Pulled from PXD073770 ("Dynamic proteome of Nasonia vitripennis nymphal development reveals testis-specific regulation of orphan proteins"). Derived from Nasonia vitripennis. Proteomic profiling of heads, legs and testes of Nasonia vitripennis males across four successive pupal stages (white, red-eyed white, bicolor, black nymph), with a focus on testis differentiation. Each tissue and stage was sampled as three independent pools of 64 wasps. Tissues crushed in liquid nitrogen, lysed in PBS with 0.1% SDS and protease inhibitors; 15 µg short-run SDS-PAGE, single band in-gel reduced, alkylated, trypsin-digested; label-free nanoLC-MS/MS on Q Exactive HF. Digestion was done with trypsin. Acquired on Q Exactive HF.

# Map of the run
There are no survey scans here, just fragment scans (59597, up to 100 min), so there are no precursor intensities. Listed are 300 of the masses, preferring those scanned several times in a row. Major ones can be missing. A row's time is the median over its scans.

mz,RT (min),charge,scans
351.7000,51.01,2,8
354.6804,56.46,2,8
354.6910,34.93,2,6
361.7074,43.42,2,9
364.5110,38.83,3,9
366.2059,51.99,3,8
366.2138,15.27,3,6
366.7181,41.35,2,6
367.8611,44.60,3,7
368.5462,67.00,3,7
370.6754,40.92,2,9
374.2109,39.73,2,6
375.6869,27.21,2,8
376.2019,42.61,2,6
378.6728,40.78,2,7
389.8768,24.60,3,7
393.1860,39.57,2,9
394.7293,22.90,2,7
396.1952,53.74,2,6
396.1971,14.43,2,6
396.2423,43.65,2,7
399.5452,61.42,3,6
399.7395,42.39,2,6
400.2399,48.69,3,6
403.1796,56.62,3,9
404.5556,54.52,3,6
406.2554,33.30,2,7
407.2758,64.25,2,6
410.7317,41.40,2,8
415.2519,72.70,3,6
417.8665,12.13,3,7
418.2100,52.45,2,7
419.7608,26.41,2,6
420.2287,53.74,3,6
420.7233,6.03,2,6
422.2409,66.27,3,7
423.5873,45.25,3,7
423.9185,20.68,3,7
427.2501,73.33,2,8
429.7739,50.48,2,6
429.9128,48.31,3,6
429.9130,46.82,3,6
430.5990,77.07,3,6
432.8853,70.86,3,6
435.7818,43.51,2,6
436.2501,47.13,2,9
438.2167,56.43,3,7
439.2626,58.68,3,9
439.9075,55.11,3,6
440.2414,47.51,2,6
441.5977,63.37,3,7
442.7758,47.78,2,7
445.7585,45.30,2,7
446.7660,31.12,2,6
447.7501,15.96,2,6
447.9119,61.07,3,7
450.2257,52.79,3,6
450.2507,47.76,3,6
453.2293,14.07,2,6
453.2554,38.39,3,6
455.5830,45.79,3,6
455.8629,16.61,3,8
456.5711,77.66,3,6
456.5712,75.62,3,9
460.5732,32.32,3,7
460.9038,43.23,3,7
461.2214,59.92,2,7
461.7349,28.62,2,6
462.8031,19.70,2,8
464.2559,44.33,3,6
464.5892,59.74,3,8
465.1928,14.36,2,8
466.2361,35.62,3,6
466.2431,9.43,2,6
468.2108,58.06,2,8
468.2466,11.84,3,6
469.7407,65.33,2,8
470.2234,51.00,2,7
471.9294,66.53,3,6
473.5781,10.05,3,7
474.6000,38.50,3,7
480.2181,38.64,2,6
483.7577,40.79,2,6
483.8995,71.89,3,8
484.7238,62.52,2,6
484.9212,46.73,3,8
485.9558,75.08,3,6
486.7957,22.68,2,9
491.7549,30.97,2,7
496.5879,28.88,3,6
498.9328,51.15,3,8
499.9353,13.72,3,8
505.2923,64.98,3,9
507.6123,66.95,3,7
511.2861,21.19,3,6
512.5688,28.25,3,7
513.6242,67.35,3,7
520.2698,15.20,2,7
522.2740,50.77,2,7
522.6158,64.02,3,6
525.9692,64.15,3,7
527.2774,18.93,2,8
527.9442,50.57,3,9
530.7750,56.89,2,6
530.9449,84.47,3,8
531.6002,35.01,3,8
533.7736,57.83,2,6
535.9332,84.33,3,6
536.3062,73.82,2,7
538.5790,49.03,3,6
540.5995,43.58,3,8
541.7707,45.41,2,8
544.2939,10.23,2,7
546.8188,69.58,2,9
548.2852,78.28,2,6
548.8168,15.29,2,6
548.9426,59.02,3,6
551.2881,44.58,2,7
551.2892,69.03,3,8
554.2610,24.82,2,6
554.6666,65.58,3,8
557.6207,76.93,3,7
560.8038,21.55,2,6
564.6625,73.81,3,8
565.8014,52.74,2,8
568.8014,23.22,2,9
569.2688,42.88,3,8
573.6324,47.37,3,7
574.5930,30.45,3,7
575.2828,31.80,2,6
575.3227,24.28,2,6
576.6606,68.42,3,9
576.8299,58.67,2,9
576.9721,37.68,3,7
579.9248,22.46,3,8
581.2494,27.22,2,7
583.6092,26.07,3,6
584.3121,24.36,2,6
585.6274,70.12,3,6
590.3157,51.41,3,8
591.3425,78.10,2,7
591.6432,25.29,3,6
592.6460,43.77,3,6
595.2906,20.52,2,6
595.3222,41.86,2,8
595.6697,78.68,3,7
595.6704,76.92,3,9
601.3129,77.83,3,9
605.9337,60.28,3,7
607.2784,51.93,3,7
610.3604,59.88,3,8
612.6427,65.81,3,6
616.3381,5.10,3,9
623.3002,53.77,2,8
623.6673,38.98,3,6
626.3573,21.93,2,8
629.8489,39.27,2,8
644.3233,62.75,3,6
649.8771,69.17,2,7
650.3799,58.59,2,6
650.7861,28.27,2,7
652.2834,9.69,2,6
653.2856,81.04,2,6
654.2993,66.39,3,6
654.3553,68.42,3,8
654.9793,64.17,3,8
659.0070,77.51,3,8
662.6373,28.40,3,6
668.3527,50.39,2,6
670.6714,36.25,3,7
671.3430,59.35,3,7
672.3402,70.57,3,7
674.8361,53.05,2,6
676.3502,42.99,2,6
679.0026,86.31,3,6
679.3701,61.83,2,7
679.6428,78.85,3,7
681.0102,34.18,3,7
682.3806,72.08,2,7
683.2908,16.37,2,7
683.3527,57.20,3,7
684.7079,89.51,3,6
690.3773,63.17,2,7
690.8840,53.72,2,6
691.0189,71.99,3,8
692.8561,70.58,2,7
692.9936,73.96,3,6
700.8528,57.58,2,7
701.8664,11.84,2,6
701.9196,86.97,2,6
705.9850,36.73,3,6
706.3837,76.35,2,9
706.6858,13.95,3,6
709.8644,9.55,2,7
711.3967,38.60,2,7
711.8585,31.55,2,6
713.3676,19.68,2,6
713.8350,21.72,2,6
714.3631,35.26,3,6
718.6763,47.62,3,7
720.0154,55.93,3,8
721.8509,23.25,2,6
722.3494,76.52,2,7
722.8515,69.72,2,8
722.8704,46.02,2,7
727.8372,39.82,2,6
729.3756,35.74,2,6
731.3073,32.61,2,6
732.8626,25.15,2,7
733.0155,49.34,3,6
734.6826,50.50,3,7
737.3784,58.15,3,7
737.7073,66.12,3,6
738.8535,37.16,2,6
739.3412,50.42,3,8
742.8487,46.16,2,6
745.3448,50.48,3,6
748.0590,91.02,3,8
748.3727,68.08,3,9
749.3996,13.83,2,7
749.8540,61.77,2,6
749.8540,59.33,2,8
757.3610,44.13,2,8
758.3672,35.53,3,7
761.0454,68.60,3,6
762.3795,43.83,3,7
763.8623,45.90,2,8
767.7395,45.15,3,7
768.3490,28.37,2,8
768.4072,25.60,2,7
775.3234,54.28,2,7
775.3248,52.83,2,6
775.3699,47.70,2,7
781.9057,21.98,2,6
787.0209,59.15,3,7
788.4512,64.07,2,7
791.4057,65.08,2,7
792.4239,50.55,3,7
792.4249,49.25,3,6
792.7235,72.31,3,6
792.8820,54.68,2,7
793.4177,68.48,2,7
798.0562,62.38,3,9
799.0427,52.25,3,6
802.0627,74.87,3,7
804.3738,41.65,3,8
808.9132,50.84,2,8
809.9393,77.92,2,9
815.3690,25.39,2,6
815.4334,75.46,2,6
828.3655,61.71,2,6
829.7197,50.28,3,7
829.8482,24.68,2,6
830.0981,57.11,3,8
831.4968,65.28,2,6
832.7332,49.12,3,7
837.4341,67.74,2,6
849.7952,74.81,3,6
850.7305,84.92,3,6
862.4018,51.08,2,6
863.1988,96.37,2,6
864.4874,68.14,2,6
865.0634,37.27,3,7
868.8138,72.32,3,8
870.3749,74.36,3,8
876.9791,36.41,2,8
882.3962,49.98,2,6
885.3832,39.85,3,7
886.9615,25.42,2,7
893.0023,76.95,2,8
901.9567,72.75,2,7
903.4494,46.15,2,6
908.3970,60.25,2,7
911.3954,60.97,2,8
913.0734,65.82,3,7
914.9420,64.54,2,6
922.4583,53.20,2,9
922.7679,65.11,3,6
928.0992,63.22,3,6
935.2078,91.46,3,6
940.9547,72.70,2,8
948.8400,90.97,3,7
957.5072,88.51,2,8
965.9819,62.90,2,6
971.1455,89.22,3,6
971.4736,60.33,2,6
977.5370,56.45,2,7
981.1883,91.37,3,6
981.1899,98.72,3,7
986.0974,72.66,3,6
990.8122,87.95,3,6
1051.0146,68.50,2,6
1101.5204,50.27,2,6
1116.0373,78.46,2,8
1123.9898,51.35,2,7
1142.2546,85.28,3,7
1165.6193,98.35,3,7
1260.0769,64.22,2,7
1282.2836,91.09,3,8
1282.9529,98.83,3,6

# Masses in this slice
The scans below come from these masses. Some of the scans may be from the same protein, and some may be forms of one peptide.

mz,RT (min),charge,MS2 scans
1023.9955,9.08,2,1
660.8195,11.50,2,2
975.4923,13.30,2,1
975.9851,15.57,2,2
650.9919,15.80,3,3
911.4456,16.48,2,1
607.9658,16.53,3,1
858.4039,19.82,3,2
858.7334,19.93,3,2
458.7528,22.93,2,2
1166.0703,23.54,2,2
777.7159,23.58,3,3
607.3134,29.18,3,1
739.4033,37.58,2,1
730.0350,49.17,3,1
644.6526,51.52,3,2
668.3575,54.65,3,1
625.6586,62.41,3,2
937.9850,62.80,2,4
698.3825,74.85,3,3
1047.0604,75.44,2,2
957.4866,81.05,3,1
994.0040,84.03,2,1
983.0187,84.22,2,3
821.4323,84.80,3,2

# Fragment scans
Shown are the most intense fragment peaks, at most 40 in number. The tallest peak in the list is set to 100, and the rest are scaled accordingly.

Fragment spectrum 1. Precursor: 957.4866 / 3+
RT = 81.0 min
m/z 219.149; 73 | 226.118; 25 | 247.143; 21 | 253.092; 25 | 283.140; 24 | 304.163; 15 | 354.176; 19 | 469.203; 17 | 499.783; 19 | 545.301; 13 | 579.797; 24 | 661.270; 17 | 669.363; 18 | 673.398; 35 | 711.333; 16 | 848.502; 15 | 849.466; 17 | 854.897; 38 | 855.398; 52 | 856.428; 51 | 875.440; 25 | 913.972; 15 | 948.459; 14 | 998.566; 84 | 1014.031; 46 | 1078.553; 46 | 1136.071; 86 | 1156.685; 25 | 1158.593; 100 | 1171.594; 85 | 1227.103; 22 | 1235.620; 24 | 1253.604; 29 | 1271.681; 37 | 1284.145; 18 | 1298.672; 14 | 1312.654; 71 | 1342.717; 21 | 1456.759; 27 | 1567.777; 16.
Matched peaks:
545.30 y4
673.40 y5 +K
998.57 y8 +PLD
499.78 y8 2+
1158.59 y9 +C[+57.0215]
579.80 y9 2+
1271.68 y10 +I
1342.72 y11 +A
1456.76 y12 +N
849.47 y14 2+ +QL
913.97 y15 2+ +E
1014.03 y17 2+ +IS
1078.55 y18 2+ +E
1136.07 y19 2+ +D
1171.59 y20 2+ +A
1235.62 y21 2+ +Q
856.43 y22 3+ +P
1312.65 y23 2+ +G
875.44 y23 3+
247.14 b2 +FV
304.16 b3 +G
1284.15 b23 2+
1227.10 y21-NH3 2+
219.15 a2
226.12 internal-PQ
283.14 internal-GPQ
354.18 internal-GPQA
Top hit: FVGPQADEISEQLNAIC[+57.0215]PLDKLQER 99%
Source protein: Lambda-crystallin (100116345, A0A7M7G2J4)

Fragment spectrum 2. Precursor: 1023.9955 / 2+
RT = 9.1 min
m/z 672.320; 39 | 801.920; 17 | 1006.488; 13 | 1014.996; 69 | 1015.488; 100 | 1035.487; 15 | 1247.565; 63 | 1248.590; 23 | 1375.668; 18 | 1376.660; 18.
Matched peaks:
1035.49 y9
1247.57 y11 +PD
1375.67 y12 +K
801.92 y14 2+ +KV
672.32 b6
1015.00 prec-H2O 2+
1015.49 prec-NH3 2+
1376.66 y12 13C
Top hit: EAEDKVKPDAETQKDESK 60%
Source protein: Enolase-phosphatase E1 (A0A7M7Q3N3), if the peptide is right

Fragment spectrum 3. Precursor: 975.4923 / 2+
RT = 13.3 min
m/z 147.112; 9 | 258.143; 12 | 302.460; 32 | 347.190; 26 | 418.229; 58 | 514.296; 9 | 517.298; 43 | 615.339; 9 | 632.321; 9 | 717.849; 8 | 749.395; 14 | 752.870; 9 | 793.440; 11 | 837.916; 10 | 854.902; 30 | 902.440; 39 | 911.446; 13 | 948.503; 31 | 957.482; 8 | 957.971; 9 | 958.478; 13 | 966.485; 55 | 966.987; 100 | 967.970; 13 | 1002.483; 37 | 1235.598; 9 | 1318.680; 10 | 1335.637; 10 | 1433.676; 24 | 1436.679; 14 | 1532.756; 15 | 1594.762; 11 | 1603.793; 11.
Matched peaks:
147.11 y1 +K
347.19 y3 +AE
418.23 y4 +A
517.30 y5 +V
632.32 y6 +D
948.50 y9 +STK
1335.64 y13
1436.68 y14 +T
1594.76 y16 +GT
854.90 y17 2+ +N
911.45 y18 2+ +L
514.30 b5
615.34 b6 +T
1002.48 b10
1433.68 b14
1532.76 b15 +V
1603.79 b16 +A
837.92 b17 2+ +A
902.44 b18 2+ +E
258.14 y2-H2O
966.49 prec-H2O 2+
966.99 prec-NH3 2+
Top hit: KLNGTTTNGDSTKDVAAEK 99%
Source protein: Enolase-phosphatase E1 (A0A7M7Q3N3)

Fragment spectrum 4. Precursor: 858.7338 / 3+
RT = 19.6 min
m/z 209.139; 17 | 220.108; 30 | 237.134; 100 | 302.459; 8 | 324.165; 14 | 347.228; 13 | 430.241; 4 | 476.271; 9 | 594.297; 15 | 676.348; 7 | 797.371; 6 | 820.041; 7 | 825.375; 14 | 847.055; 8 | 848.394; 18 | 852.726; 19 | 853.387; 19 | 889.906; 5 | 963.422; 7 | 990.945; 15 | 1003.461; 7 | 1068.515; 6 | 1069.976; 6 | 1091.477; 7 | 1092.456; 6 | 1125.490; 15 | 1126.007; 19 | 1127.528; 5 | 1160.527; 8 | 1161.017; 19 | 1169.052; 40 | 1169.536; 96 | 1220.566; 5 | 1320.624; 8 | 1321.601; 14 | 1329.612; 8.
Matched peaks:
347.23 y3 +SLK
476.27 y4 +E
676.35 y6 +AE
848.39 y8 +GD
963.42 y9 +N[+0.9840]
1092.46 y10 +E
1220.57 y11 +K
1321.60 y12 +T
889.91 y16 2+
990.95 y18 2+ +SD
1126.01 y21 2+ +NGV
1169.54 y22 2+ +S
237.13 b2 +VH
324.17 b3 +S
594.30 b6 +NGV
1125.49 b11
1160.53 y22-H2O 2+
1161.02 y22-NH3 2+
797.37 b15-H2O 2+
209.14 a2
852.73 prec-H2O 3+
Top hit: VHSNGVSDEAEKTKEN[+0.9840]GDAEESLK 98%
Source protein: Enolase-phosphatase E1 (A0A7M7Q3N3)

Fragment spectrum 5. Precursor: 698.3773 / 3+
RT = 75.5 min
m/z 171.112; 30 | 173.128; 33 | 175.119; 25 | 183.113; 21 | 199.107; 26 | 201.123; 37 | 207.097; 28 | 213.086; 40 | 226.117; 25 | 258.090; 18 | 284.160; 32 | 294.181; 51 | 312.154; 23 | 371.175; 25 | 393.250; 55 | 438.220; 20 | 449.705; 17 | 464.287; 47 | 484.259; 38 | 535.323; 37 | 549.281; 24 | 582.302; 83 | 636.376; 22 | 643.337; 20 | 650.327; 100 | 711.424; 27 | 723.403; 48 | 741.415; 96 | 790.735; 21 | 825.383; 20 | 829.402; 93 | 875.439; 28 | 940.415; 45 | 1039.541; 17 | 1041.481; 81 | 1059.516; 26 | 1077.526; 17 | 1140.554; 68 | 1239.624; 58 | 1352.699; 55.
Matched peaks:
207.10 y2 +TS
741.42 y8
643.34 b7
829.40 b9 +GE
1041.48 b11 +PD
1140.55 b12 +V
1239.62 b13 +V
1352.70 b14 +I
723.40 y8-H2O
294.18 internal-PPV
312.15 internal-PDV
393.25 internal-PPVV
464.29 internal-PPVVA
535.32 internal-PPVVAA
Top hit: KTVADGAGEPDVVIPPVVAATS 90%
Source protein: Enolase-phosphatase E1 (A0A7M7Q3N3)

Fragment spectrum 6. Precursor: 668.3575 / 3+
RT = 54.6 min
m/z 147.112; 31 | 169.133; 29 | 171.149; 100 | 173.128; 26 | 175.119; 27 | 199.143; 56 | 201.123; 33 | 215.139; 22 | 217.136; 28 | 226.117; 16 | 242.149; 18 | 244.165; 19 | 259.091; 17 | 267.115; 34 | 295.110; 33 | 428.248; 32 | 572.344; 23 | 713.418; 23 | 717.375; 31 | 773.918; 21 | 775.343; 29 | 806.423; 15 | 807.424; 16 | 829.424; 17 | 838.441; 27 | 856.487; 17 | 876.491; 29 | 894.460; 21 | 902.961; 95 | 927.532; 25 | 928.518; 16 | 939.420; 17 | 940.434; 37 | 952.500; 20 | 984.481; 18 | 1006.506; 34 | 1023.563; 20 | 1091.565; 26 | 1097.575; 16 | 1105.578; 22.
Matched peaks:
147.11 y1 +K
806.42 y7
1006.51 y9 +AE
1105.58 y10 +V
717.38 y13 2+ +AEK
773.92 y14 2+ +I
838.44 y15 2+ +E
902.96 y16 2+ +E
952.50 y17 2+ +V
199.14 b2 +VV
171.15 a2
259.09 internal-EE
428.25 internal-AEKV
807.42 y7 13C
Top hit: VVEEIAEKVAEETTEAKK 99%
Source protein: Enolase-phosphatase E1 (A0A7M7Q3N3)

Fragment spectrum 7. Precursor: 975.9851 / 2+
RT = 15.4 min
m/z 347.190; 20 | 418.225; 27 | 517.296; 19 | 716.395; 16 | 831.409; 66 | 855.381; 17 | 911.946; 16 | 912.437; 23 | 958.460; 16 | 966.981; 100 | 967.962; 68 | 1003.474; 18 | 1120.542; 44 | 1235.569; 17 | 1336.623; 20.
Against scan 3, this peptide measures about 0.99 Da heavier. Recurring here: scan 3's y3, y4 and y5. Shifted by that mass, divided by the ion's charge: that scan's b10 to 1003.47, y13 to 1336.62, y17 2+ to 855.38, y18 2+ to 911.95.
Matched peaks:
347.19 y3 +AEK
418.23 y4 +A
517.30 y5 +V
1120.54 y11
1235.57 y12 +N[+0.9840]
1336.62 y13 +T
855.38 y17 2+
911.95 y18 2+ +L
716.40 b7
831.41 b8 +N[+0.9840]
1003.47 b10 +GD
966.98 prec-H2O 2+
Top hit: KLNGTTTN[+0.9840]GDSTKDVAAEK 99%
Source protein: Enolase-phosphatase E1 (A0A7M7Q3N3)

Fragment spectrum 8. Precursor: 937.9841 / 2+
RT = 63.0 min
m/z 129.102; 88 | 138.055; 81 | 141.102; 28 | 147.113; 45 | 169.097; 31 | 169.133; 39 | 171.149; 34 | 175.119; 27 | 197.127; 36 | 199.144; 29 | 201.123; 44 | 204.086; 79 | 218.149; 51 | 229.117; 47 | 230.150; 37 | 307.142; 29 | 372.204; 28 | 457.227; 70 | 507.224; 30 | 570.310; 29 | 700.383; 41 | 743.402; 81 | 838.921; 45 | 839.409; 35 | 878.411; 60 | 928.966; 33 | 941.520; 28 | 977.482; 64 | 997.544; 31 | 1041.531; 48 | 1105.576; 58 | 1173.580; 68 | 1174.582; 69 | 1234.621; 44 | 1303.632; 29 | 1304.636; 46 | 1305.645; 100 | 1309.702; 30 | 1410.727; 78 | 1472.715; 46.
Relative to scan 6, the neutral mass is about 128.10 Da lighter. The peaks in common include that scan's b2 and y1. Moved by the same mass, divided by the ion's charge: scan 6's y9 to 878.41 (y8 here), y10 to 977.48 (y9 here), y16 2+ to 838.92 (y15 2+ here).
Matched peaks:
147.11 y1 +K
218.15 y2 +A
878.41 y8
977.48 y9 +V
1105.58 y10 +K
1234.62 y11 +E
1305.65 y12 +A
838.92 y15 2+ +EEI
199.14 b2 +VV
457.23 b4 +EE
570.31 b5 +I
997.54 b9
129.10 y1-H2O
201.12 y2-NH3
1410.73 b13-NH3
171.15 a2
928.97 prec-H2O 2+
229.12 internal-VE
Top hit: VVEEIAEKVAEETTEAK 99%
Source protein: Enolase-phosphatase E1 (A0A7M7Q3N3)

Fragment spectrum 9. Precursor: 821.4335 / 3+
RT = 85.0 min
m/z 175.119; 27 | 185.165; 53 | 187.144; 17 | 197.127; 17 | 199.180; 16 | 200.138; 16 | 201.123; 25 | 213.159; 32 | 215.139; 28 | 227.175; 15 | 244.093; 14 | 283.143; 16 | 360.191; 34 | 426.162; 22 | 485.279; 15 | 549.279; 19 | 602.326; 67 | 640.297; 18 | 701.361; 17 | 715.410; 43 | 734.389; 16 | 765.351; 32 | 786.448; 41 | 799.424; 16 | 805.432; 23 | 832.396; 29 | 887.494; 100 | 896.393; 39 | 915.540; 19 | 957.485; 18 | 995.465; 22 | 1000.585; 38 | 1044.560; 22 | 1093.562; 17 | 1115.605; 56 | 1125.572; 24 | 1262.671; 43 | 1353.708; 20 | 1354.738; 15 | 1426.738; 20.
Matched peaks:
175.12 y1 +R
549.28 y5
765.35 y7 +SE
896.39 y8 +M
995.47 y9 +V
213.16 b2 +LV
1353.71 b13
485.28 y5-CH4SO
832.40 y8-CH4SO
185.17 a2
244.09 internal-ADG
Top hit: LVADGVLDVKDIDIVMSEGLGM[+15.9949]R isolated at M+1 90%
Source protein: Lambda-crystallin (100116345, A0A7M7G2J4)

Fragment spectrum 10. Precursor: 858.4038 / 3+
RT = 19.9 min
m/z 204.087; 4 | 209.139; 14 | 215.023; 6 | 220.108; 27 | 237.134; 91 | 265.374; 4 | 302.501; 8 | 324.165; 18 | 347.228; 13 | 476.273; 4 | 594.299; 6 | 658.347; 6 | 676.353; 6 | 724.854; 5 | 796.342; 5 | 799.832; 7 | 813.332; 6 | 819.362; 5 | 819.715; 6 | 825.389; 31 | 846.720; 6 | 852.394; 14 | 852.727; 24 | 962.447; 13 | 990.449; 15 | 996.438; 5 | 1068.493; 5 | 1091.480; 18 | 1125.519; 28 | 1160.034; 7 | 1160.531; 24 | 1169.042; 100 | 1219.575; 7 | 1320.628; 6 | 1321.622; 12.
Relative to scan 4, the neutral mass is about 0.99 Da lighter. Recurring here: that scan's b2, b3, b6, y3, y4 and y6. Shifted by that mass, divided by the ion's charge: that scan's y9 to 962.45, y10 to 1091.48, y11 to 1219.58, y12 to 1320.63, y18 2+ to 990.45.
Matched peaks:
347.23 y3 +SLK
476.27 y4 +E
676.35 y6 +AE
962.45 y9 +NGD
1091.48 y10 +E
1219.58 y11 +K
1320.63 y12 +T
724.85 y13 2+ +K
990.45 y18 2+
1068.49 y20 2+ +GV
1125.52 y21 2+ +N
1169.04 y22 2+ +S
237.13 b2 +VH
324.17 b3 +S
594.30 b6 +NGV
996.44 b10
658.35 y6-H2O
1160.03 y22-H2O 2+
1160.53 y22-NH3 2+
209.14 a2
852.39 prec-H2O 3+
852.73 prec-NH3 3+
Top hit: VHSNGVSDEAEKTKENGDAEESLK 99%
Source protein: Enolase-phosphatase E1 (A0A7M7Q3N3)

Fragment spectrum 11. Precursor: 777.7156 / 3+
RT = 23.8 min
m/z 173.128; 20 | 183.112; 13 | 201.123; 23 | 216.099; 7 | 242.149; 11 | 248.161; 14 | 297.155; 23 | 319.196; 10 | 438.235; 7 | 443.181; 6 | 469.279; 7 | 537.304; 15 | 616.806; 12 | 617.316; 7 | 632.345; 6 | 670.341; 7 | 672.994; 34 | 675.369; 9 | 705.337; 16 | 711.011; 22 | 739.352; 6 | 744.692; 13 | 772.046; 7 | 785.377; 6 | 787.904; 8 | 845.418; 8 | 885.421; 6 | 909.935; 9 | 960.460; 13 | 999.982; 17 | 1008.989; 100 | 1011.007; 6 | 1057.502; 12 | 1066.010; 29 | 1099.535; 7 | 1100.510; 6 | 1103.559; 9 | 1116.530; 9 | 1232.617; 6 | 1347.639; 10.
Matched peaks:
248.16 y2 +TK
319.20 y3 +A
675.37 y6 +ENI
1103.56 y10
1232.62 y11 +E
616.81 y11 2+
1347.64 y12 +D
787.90 y14 2+ +KV
845.42 y15 2+ +D
909.94 y16 2+ +E
960.46 y17 2+ +T
1008.99 y18 2+ +P
672.99 y18 3+
1066.01 y19 2+ +N
711.01 y19 3+
1116.53 y20 2+ +T
744.69 y20 3+
201.12 b2 +VT
885.42 b8
1099.54 b10 +VD
999.98 y18-H2O 2+
1057.50 y19-NH3 2+
183.11 b2-H2O
297.16 b3-H2O
173.13 a2
772.05 prec-NH3 3+
216.10 internal-TN
670.34 internal-PTEDKV
Top hit: VTNPTEDKVDEGENKENIATK 99%
Source protein: Enolase-phosphatase E1 (A0A7M7Q3N3)

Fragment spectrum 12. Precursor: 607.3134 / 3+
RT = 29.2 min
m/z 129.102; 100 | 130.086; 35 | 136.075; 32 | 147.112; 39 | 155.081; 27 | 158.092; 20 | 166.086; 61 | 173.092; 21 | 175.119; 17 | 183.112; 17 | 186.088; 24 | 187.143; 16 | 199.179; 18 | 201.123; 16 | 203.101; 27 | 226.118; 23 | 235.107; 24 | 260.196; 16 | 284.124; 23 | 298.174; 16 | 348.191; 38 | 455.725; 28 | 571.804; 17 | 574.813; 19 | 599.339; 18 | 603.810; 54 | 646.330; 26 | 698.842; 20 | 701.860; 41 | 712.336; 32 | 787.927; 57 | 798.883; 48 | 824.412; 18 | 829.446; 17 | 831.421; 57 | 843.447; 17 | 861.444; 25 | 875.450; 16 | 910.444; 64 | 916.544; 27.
Matched peaks:
147.11 y1 +K
831.42 y8
646.33 y12 2+
824.41 y15 2+ +EVQ
173.09 b2 +AT
129.10 y1-H2O
130.09 y1-NH3
201.12 y2-NH3
701.86 y13-NH3 2+
155.08 b2-H2O
284.12 b3-H2O
Top hit: ATEVQFANKPSVSNEAK 90%
Source protein: non-specific serine/threonine protein kinase (A0A7M7TE34)

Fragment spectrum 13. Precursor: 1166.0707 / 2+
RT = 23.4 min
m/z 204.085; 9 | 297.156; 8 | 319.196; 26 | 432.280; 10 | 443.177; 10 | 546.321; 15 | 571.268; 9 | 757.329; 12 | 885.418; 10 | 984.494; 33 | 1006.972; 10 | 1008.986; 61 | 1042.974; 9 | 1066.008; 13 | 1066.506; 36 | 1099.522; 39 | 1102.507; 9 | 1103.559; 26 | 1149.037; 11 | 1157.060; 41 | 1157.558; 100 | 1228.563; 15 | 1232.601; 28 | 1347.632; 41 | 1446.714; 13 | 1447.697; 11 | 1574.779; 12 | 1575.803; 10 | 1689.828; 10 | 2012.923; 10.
The same neutral mass as scan 11, at another charge and at about the same time. Shared peaks include that scan's b8, b10, y3, y10, y11, y12, y18 2+ and y19 2+.
Matched peaks:
319.20 y3 +ATK
432.28 y4 +I
546.32 y5 +N
1103.56 y10
1232.60 y11 +E
1347.63 y12 +D
1446.71 y13 +V
1574.78 y14 +K
1689.83 y15 +D
1008.99 y18 2+ +PTE
1066.01 y19 2+ +N
757.33 b7
885.42 b8 +K
984.49 b9 +V
1099.52 b10 +D
1228.56 b11 +E
2012.92 b18
1006.97 b18 2+
297.16 b3-H2O
1157.06 prec-H2O 2+
1157.56 prec-NH3 2+
443.18 internal-PTED
571.27 internal-PTEDK
Top hit: VTNPTEDKVDEGENKENIATK 99%
Source protein: Enolase-phosphatase E1 (A0A7M7Q3N3)

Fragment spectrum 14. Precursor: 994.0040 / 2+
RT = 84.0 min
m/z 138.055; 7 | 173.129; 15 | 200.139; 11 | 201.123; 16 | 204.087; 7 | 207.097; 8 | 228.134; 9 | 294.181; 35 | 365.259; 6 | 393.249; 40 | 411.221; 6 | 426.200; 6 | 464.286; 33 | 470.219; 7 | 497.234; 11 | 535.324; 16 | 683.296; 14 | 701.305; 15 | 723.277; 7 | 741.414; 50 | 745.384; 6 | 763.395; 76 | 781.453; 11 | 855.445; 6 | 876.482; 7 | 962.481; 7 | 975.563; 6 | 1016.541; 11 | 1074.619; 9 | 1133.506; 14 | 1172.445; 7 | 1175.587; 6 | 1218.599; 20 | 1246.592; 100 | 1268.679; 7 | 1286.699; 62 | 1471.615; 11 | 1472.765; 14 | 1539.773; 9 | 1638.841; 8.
Matched peaks: no assignments
Top hit: not identified

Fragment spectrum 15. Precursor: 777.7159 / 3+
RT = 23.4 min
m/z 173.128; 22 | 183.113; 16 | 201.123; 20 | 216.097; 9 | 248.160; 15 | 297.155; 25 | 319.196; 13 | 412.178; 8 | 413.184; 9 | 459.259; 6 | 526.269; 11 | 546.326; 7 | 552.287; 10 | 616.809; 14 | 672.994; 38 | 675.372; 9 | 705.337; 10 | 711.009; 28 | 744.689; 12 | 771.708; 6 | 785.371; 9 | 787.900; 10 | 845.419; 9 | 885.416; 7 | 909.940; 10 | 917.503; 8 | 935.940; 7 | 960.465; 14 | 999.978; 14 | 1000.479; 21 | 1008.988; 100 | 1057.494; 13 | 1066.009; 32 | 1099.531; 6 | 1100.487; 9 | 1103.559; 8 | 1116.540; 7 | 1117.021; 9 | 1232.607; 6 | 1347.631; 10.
The same precursor as scan 11 and at about the same time. The peaks in common include scan 11's y16 2+, y17 2+, y18 2+, y18 3+, y19 2+, y19 3+, y20 2+ and y20 3+.
Matched peaks:
248.16 y2 +TK
319.20 y3 +A
546.33 y5 +NI
675.37 y6 +E
917.50 y8 +NK
459.26 y8 2+
1103.56 y10 +GE
552.29 y10 2+
1232.61 y11 +E
616.81 y11 2+
1347.63 y12 +D
787.90 y14 2+ +KV
845.42 y15 2+ +D
909.94 y16 2+ +E
960.47 y17 2+ +T
1008.99 y18 2+ +P
672.99 y18 3+
1066.01 y19 2+ +N
711.01 y19 3+
1116.54 y20 2+ +T
744.69 y20 3+
201.12 b2 +VT
885.42 b8
1099.53 b10 +VD
999.98 y18-H2O 2+
1000.48 y18-NH3 2+
1057.49 y19-NH3 2+
183.11 b2-H2O
297.16 b3-H2O
173.13 a2
771.71 prec-H2O 3+
216.10 internal-TN
Top hit: VTNPTEDKVDEGENKENIATK 99%
Source protein: Enolase-phosphatase E1 (A0A7M7Q3N3)

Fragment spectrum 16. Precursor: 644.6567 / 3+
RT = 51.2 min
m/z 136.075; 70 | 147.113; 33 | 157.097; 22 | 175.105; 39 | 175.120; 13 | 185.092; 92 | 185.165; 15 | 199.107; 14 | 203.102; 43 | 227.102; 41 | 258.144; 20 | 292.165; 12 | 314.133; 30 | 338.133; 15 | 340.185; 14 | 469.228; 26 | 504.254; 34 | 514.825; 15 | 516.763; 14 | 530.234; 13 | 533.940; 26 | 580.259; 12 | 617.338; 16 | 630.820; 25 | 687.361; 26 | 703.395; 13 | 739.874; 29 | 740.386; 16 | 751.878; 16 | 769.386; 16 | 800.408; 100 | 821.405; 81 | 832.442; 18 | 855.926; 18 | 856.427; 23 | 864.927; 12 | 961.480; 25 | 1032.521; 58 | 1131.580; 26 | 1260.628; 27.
Matched peaks:
147.11 y1 +K
703.40 y6
832.44 y7 +E
961.48 y8 +E
1032.52 y9 +A
516.76 y9 2+
1131.58 y10 +V
1260.63 y11 +E
630.82 y11 2+
687.36 y12 2+ +I
751.88 y13 2+ +E
800.41 y14 2+ +P
533.94 y14 3+
864.93 y15 2+ +E
203.10 b2 +TT
258.14 y2-H2O
855.93 y15-H2O 2+
185.09 b2-H2O
314.13 b3-H2O
175.11 a2
199.11 internal-EP-CO
227.10 internal-EP
340.19 internal-PEI
469.23 internal-EPEI
856.43 y15-H2O 2+ 13C
Top hit: TTEPEIEVAEEAKEVEK isolated at M+1 99%
Source protein: Enolase-phosphatase E1 (A0A7M7Q3N3)

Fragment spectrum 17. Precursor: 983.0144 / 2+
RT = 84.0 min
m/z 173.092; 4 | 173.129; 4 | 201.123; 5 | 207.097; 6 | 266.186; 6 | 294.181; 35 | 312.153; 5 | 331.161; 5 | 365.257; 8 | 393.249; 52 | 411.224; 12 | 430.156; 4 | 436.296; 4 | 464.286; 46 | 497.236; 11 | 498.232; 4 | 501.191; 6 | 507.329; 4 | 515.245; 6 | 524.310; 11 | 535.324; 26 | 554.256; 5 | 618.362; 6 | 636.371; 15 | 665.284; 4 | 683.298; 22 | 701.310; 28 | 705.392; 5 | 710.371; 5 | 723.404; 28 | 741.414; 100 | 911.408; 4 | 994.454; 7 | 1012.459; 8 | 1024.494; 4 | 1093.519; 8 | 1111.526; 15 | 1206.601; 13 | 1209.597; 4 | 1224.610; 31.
Against scan 5, the neutral mass is about 128.10 Da lighter. Recurring here: that scan's y2 and y8. Shifted by that mass: that scan's b7 to 515.25 (b6 here), b9 to 701.31 (b8 here), b12 to 1012.46 (b11 here), b13 to 1111.53 (b12 here), b14 to 1224.61 (b13 here).
Matched peaks:
207.10 y2 +TS
741.41 y8
201.12 b2 +TV
515.25 b6
701.31 b8 +GE
1012.46 b11 +PDV
1111.53 b12 +V
1224.61 b13 +I
331.16 y4-H2O
723.40 y8-H2O
497.24 b6-H2O
554.26 b7-H2O
683.30 b8-H2O
994.45 b11-H2O
1093.52 b12-H2O
1206.60 b13-H2O
173.13 a2
173.09 internal-AT
294.18 internal-PPV
312.15 internal-PDV
393.25 internal-PPVV
411.22 internal-PDVV
464.29 internal-PPVVA
524.31 internal-PDVVI
535.32 internal-PPVVAA
Top hit: TVADGAGEPDVVIPPVVAATS 90%
Source protein: Enolase-phosphatase E1 (A0A7M7Q3N3)

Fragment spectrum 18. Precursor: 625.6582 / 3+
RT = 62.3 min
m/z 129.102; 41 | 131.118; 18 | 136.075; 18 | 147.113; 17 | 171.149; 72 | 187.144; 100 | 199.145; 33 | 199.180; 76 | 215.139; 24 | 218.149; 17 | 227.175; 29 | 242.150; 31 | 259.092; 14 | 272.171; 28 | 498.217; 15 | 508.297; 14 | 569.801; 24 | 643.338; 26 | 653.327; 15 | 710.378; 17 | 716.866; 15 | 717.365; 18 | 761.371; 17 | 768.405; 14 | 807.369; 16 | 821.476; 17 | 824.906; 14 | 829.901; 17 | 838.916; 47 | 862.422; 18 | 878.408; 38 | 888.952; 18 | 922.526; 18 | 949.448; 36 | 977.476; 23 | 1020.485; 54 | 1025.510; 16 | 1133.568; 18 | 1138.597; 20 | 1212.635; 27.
The same neutral mass as scan 8, at another charge. The peaks in common include scan 8's b2, y1, y2, y8, y9 and y15 2+.
Matched peaks:
147.11 y1 +K
218.15 y2 +A
807.37 y7
878.41 y8 +A
977.48 y9 +V
653.33 y12 2+ +AEK
838.92 y15 2+ +EEI
199.15 b2 +VV
129.10 y1-H2O
829.90 y15-H2O 2+
171.15 a2
Top hit: VVEEIAEKVAEETTEAK 90%
Source protein: Enolase-phosphatase E1 (A0A7M7Q3N3)

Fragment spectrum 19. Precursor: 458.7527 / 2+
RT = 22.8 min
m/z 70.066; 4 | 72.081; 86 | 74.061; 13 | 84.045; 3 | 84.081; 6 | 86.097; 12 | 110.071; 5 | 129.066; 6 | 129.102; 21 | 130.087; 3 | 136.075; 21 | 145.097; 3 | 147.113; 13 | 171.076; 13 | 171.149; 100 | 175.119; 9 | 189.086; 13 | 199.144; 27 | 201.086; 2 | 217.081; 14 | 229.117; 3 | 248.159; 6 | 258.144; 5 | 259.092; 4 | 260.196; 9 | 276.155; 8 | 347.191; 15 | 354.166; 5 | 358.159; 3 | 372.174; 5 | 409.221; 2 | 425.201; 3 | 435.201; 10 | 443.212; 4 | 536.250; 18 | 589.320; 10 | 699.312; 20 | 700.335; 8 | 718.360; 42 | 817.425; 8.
Relative to scan 8, the neutral mass is about 958.46 Da lighter. The peaks in common include scan 8's b2 and y1. Moved by the same mass: that scan's y11 to 276.16 (y2 here), y12 to 347.19 (y3 here).
Matched peaks:
147.11 y1 +K
276.16 y2 +E
347.19 y3 +A
589.32 y5 +EI
718.36 y6 +E
817.43 y7 +V
409.22 y7 2+
199.14 b2 +VV
129.10 y1-H2O
130.09 y1-NH3
258.14 y2-H2O
171.15 a2
201.09 internal-AE
229.12 internal-VE
259.09 internal-EE
354.17 internal-EEI-H2O
358.16 internal-VEE
372.17 internal-EEI
443.21 internal-EEIA
72.08 immonium V
84.05 immonium E-H2O
84.08 immonium K-NH3
86.10 immonium L/I
Top hit: VVEEIAEK 99%
Source protein: Enolase-phosphatase E1 (A0A7M7Q3N3)

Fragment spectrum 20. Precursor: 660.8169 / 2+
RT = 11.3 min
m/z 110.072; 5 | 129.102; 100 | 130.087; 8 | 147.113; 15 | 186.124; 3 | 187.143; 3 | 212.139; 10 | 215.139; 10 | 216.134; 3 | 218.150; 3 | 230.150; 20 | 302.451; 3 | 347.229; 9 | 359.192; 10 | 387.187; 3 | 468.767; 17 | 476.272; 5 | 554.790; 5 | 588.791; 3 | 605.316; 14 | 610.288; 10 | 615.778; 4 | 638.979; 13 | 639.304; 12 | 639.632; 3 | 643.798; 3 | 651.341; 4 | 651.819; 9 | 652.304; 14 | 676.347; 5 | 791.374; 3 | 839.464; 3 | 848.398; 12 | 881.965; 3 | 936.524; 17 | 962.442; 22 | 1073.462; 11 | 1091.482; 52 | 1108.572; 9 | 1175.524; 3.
Compared with scan 10, the neutral mass is about 1252.57 Da lighter. The peaks in common include scan 10's y3, y4, y6, y9 and y10.
Matched peaks:
147.11 y1 +K
347.23 y3 +SL
476.27 y4 +E
605.32 y5 +E
676.35 y6 +A
791.37 y7 +D
848.40 y8 +G
962.44 y9 +N
1091.48 y10 +E
610.29 y11 2+ +K
230.15 b2 +TK
359.19 b3 +E
129.10 y1-H2O
130.09 y1-NH3
387.19 y7-H2O 2+
1073.46 y10-H2O
212.14 b2-H2O
651.82 prec-H2O 2+
652.30 prec-NH3 2+
Top hit: TKENGDAEESLK 99%
Source protein: Enolase-phosphatase E1 (A0A7M7Q3N3)

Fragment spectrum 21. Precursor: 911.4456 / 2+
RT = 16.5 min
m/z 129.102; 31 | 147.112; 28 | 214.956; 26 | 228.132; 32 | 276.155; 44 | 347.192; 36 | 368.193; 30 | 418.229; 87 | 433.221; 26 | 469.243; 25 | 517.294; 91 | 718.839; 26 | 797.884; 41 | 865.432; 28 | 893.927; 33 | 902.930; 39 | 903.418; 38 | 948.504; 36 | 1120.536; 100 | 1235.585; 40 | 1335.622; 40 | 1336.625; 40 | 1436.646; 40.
Against scan 3, this peptide measures about 128.09 Da lighter. Recurring here: scan 3's y1, y3, y4, y5, y9 and y13.
Matched peaks:
147.11 y1 +K
276.16 y2 +E
347.19 y3 +A
418.23 y4 +A
517.29 y5 +V
948.50 y9
1120.54 y11 +GD
1335.62 y13 +TN
718.84 y14 2+ +T
797.88 y16 2+ +GT
228.13 b2 +LN
129.10 y1-H2O
368.19 b4-H2O
469.24 b5-H2O
902.93 prec-NH3 2+
1336.63 y13 13C
Top hit: LNGTTTNGDSTKDVAAEK 99%
Source protein: Enolase-phosphatase E1 (A0A7M7Q3N3)

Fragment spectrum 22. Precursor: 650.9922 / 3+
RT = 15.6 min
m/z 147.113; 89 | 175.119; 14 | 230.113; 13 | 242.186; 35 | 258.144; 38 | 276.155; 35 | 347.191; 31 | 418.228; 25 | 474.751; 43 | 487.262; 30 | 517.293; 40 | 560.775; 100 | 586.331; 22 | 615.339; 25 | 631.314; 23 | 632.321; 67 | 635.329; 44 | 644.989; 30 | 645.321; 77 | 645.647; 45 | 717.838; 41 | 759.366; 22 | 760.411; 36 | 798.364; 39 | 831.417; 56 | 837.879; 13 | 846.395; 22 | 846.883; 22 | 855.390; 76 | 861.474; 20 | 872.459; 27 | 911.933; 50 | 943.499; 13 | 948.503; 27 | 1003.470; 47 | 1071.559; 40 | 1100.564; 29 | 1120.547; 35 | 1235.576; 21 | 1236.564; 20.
The same neutral mass as scan 7, at another charge and at about the same time. Shared peaks include that scan's b10, y3, y4, y5, y11, y12, y17 2+ and y18 2+.
Matched peaks:
147.11 y1 +K
276.16 y2 +E
347.19 y3 +A
418.23 y4 +A
517.29 y5 +V
632.32 y6 +D
760.41 y7 +K
861.47 y8 +T
948.50 y9 +S
474.75 y9 2+
1120.55 y11 +GD
560.78 y11 2+
1235.58 y12 +N[+0.9840]
798.36 y16 2+
855.39 y17 2+ +N
911.93 y18 2+ +L
242.19 b2 +KL
615.34 b6
831.42 b8 +TN[+0.9840]
1003.47 b10 +GD
717.84 b14 2+
258.14 y2-H2O
846.40 y17-H2O 2+
846.88 y17-NH3 2+
644.99 prec-H2O 3+
645.32 prec-NH3 3+
Top hit: KLNGTTTN[+0.9840]GDSTKDVAAEK 99%
Source protein: Enolase-phosphatase E1 (A0A7M7Q3N3)

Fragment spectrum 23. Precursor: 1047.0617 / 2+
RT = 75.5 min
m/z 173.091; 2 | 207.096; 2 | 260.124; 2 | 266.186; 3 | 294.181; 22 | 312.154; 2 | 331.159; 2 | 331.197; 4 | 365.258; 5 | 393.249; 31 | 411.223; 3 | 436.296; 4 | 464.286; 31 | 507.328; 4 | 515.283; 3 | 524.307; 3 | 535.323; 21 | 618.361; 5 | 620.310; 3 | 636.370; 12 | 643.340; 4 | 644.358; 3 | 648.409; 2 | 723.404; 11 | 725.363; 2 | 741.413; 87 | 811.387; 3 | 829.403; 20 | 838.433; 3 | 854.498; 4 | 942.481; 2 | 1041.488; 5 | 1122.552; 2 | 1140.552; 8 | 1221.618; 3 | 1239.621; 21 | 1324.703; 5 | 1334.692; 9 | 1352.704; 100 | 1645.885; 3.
Same neutral mass as scan 5, at another charge and at about the same time. Shared peaks include scan 5's b7, b9, b11, b12, b13, b14, y2 and y8.
Matched peaks:
207.10 y2 +TS
644.36 y7
741.41 y8 +P
854.50 y9 +I
515.28 b5
643.34 b7 +GA
829.40 b9 +GE
1041.49 b11 +PD
1140.55 b12 +V
1239.62 b13 +V
620.31 b13 2+
1352.70 b14 +I
1645.89 b17 +PPV
260.12 y3-H2O
331.16 y4-H2O
723.40 y8-H2O
811.39 b9-H2O
1122.55 b12-H2O
1221.62 b13-H2O
1334.69 b14-H2O
1324.70 a14
173.09 internal-AT
294.18 internal-PPV
312.15 internal-PDV
393.25 internal-PPVV
411.22 internal-PDVV
464.29 internal-PPVVA
524.31 internal-PDVVI
535.32 internal-PPVVAA
Top hit: KTVADGAGEPDVVIPPVVAATS 90%
Source protein: Enolase-phosphatase E1 (A0A7M7Q3N3)

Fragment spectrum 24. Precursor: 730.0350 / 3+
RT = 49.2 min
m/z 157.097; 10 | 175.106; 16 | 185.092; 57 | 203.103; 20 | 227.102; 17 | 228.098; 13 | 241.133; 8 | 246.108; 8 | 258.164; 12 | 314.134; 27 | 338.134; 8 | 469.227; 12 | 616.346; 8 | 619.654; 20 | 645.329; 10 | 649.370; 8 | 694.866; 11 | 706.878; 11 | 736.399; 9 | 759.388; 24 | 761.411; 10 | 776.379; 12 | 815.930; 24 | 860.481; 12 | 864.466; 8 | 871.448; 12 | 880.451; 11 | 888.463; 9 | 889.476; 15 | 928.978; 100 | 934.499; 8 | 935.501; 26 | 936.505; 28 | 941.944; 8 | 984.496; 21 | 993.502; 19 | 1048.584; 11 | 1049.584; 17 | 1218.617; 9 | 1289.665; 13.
Matched peaks:
761.41 y6
1218.62 y10
1289.67 y11 +A
645.33 y11 2+
694.87 y12 2+ +V
759.39 y13 2+ +E
815.93 y14 2+ +I
880.45 y15 2+ +E
928.98 y16 2+ +P
619.65 y16 3+
993.50 y17 2+ +E
203.10 b2 +TT
871.45 y15-H2O 2+
984.50 y17-H2O 2+
185.09 b2-H2O
314.13 b3-H2O
175.11 a2
227.10 internal-EP
469.23 internal-EPEI
Top hit: TTEPEIEVAEEAKEVEKEK 99%
Source protein: Enolase-phosphatase E1 (A0A7M7Q3N3)

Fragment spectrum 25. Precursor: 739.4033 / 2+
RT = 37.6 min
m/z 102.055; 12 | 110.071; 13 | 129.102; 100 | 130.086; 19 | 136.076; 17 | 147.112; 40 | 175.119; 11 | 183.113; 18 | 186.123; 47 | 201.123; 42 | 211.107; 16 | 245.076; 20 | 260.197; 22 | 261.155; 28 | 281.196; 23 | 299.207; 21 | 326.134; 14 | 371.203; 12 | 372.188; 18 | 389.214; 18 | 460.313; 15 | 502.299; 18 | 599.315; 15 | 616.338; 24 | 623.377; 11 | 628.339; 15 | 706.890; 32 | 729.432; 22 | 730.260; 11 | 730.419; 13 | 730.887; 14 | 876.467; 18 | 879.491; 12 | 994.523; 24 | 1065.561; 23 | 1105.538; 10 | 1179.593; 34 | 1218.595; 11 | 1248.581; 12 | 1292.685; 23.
Matched peaks:
147.11 y1 +K
260.20 y2 +I
460.31 y4 +SL
623.38 y5 +Y
879.49 y7 +QQ
994.52 y8 +D
1065.56 y9 +A
1179.59 y10 +N
1292.69 y11 +L
186.12 b2 +GK
299.21 b3 +L
599.32 b6 +NAD
1105.54 b10
1218.60 b11 +L
129.10 y1-H2O
130.09 y1-NH3
281.20 b3-H2O
730.89 prec-NH3 2+
183.11 internal-SL-H2O
201.12 internal-SL
136.08 immonium Y
Top hit: GKLNADQQYSLIK 99%
Source protein: Lambda-crystallin (100116345, A0A7M7G2J4)
Likely interfering peptide: EVDEQM[+15.9949]LNIQNK (2+, m/z 738.85): y2 261.16, y3 389.21, y4 502.30, y5 616.34, y10 1248.58

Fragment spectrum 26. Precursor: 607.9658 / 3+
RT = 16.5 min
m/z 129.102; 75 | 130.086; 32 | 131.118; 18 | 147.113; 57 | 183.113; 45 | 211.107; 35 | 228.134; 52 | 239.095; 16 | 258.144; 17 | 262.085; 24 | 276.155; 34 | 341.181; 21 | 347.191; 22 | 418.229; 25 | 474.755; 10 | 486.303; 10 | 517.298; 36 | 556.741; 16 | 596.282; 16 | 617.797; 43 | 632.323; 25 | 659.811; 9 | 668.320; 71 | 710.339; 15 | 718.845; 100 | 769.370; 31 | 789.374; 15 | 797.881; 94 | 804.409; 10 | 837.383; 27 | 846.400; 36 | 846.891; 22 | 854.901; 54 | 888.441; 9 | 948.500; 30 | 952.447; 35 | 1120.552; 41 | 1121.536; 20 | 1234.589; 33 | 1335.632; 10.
Same neutral mass as scan 21, at another charge and at about the same time. The peaks in common include scan 21's y3, y4, y5, y9, y11, y13, y14 2+ and y16 2+.
Matched peaks:
147.11 y1 +K
276.16 y2 +E
347.19 y3 +A
418.23 y4 +A
517.30 y5 +V
632.32 y6 +D
948.50 y9 +STK
474.76 y9 2+
1120.55 y11 +GD
1234.59 y12 +N
617.80 y12 2+
1335.63 y13 +T
668.32 y13 2+
718.85 y14 2+ +T
769.37 y15 2+ +T
797.88 y16 2+ +G
854.90 y17 2+ +N
228.13 b2 +LN
129.10 y1-H2O
130.09 y1-NH3
258.14 y2-H2O
659.81 y13-NH3 2+
710.34 y14-NH3 2+
789.37 y16-NH3 2+
211.11 b2-NH3
Top hit: LNGTTTNGDSTKDVAAEK 99%
Source protein: Enolase-phosphatase E1 (A0A7M7Q3N3)

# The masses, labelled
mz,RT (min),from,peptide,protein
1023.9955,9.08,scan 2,EAEDKVKPDAETQKDESK (uncertain),"Enolase-phosphatase E1 (A0A7M7Q3N3), if the peptide is right"
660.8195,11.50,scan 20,TKENGDAEESLK,Enolase-phosphatase E1 (A0A7M7Q3N3)
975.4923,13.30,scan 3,KLNGTTTNGDSTKDVAAEK,Enolase-phosphatase E1 (A0A7M7Q3N3)
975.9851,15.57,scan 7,KLNGTTTN[+0.9840]GDSTKDVAAEK,Enolase-phosphatase E1 (A0A7M7Q3N3)
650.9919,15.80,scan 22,KLNGTTTN[+0.9840]GDSTKDVAAEK,Enolase-phosphatase E1 (A0A7M7Q3N3)
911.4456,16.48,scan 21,LNGTTTNGDSTKDVAAEK,Enolase-phosphatase E1 (A0A7M7Q3N3)
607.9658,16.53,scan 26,LNGTTTNGDSTKDVAAEK,Enolase-phosphatase E1 (A0A7M7Q3N3)
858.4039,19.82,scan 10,VHSNGVSDEAEKTKENGDAEESLK,Enolase-phosphatase E1 (A0A7M7Q3N3)
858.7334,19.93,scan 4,VHSNGVSDEAEKTKEN[+0.9840]GDAEESLK,Enolase-phosphatase E1 (A0A7M7Q3N3)
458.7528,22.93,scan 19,VVEEIAEK,Enolase-phosphatase E1 (A0A7M7Q3N3)
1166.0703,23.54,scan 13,VTNPTEDKVDEGENKENIATK,Enolase-phosphatase E1 (A0A7M7Q3N3)
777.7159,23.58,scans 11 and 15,VTNPTEDKVDEGENKENIATK,Enolase-phosphatase E1 (A0A7M7Q3N3)
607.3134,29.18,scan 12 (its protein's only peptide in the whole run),ATEVQFANKPSVSNEAK,non-specific serine/threonine protein kinase (A0A7M7TE34) (rests on one peptide)
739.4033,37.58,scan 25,GKLNADQQYSLIK,Lambda-crystallin (A0A7M7G2J4)
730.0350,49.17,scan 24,TTEPEIEVAEEAKEVEKEK,Enolase-phosphatase E1 (A0A7M7Q3N3)
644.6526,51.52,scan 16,TTEPEIEVAEEAKEVEK isolated at M+1,Enolase-phosphatase E1 (A0A7M7Q3N3)
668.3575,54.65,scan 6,VVEEIAEKVAEETTEAKK,Enolase-phosphatase E1 (A0A7M7Q3N3)
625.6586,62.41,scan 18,VVEEIAEKVAEETTEAK,Enolase-phosphatase E1 (A0A7M7Q3N3)
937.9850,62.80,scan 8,VVEEIAEKVAEETTEAK,Enolase-phosphatase E1 (A0A7M7Q3N3)
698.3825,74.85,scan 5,KTVADGAGEPDVVIPPVVAATS,Enolase-phosphatase E1 (A0A7M7Q3N3)
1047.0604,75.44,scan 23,KTVADGAGEPDVVIPPVVAATS,Enolase-phosphatase E1 (A0A7M7Q3N3)
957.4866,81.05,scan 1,FVGPQADEISEQLNAIC[+57.0215]PLDKLQER,Lambda-crystallin (A0A7M7G2J4)
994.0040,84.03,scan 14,not assigned,-
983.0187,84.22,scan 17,TVADGAGEPDVVIPPVVAATS,Enolase-phosphatase E1 (A0A7M7Q3N3)
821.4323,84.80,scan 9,LVADGVLDVKDIDIVMSEGLGM[+15.9949]R isolated at M+1,Lambda-crystallin (A0A7M7G2J4)

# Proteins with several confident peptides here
- Scans 1, 9 and 25: 3 peptides of Lambda-crystallin (100116345, A0A7M7G2J4). These scans cover residues 63-75, 208-230 and 271-295 of its 317 residues.
- Scans 3, 4, 5, 6, 7, 8, 10, 11, 13, 15, 16, 17, 18, 19, 20, 21, 22, 23, 24 and 26: 12 peptides of Enolase-phosphatase E1 (A0A7M7Q3N3). These scans cover residues 461-478, 512-532, 536-554, 573-615 and 618-639 of its 639 residues. Scan 2 may belong here too.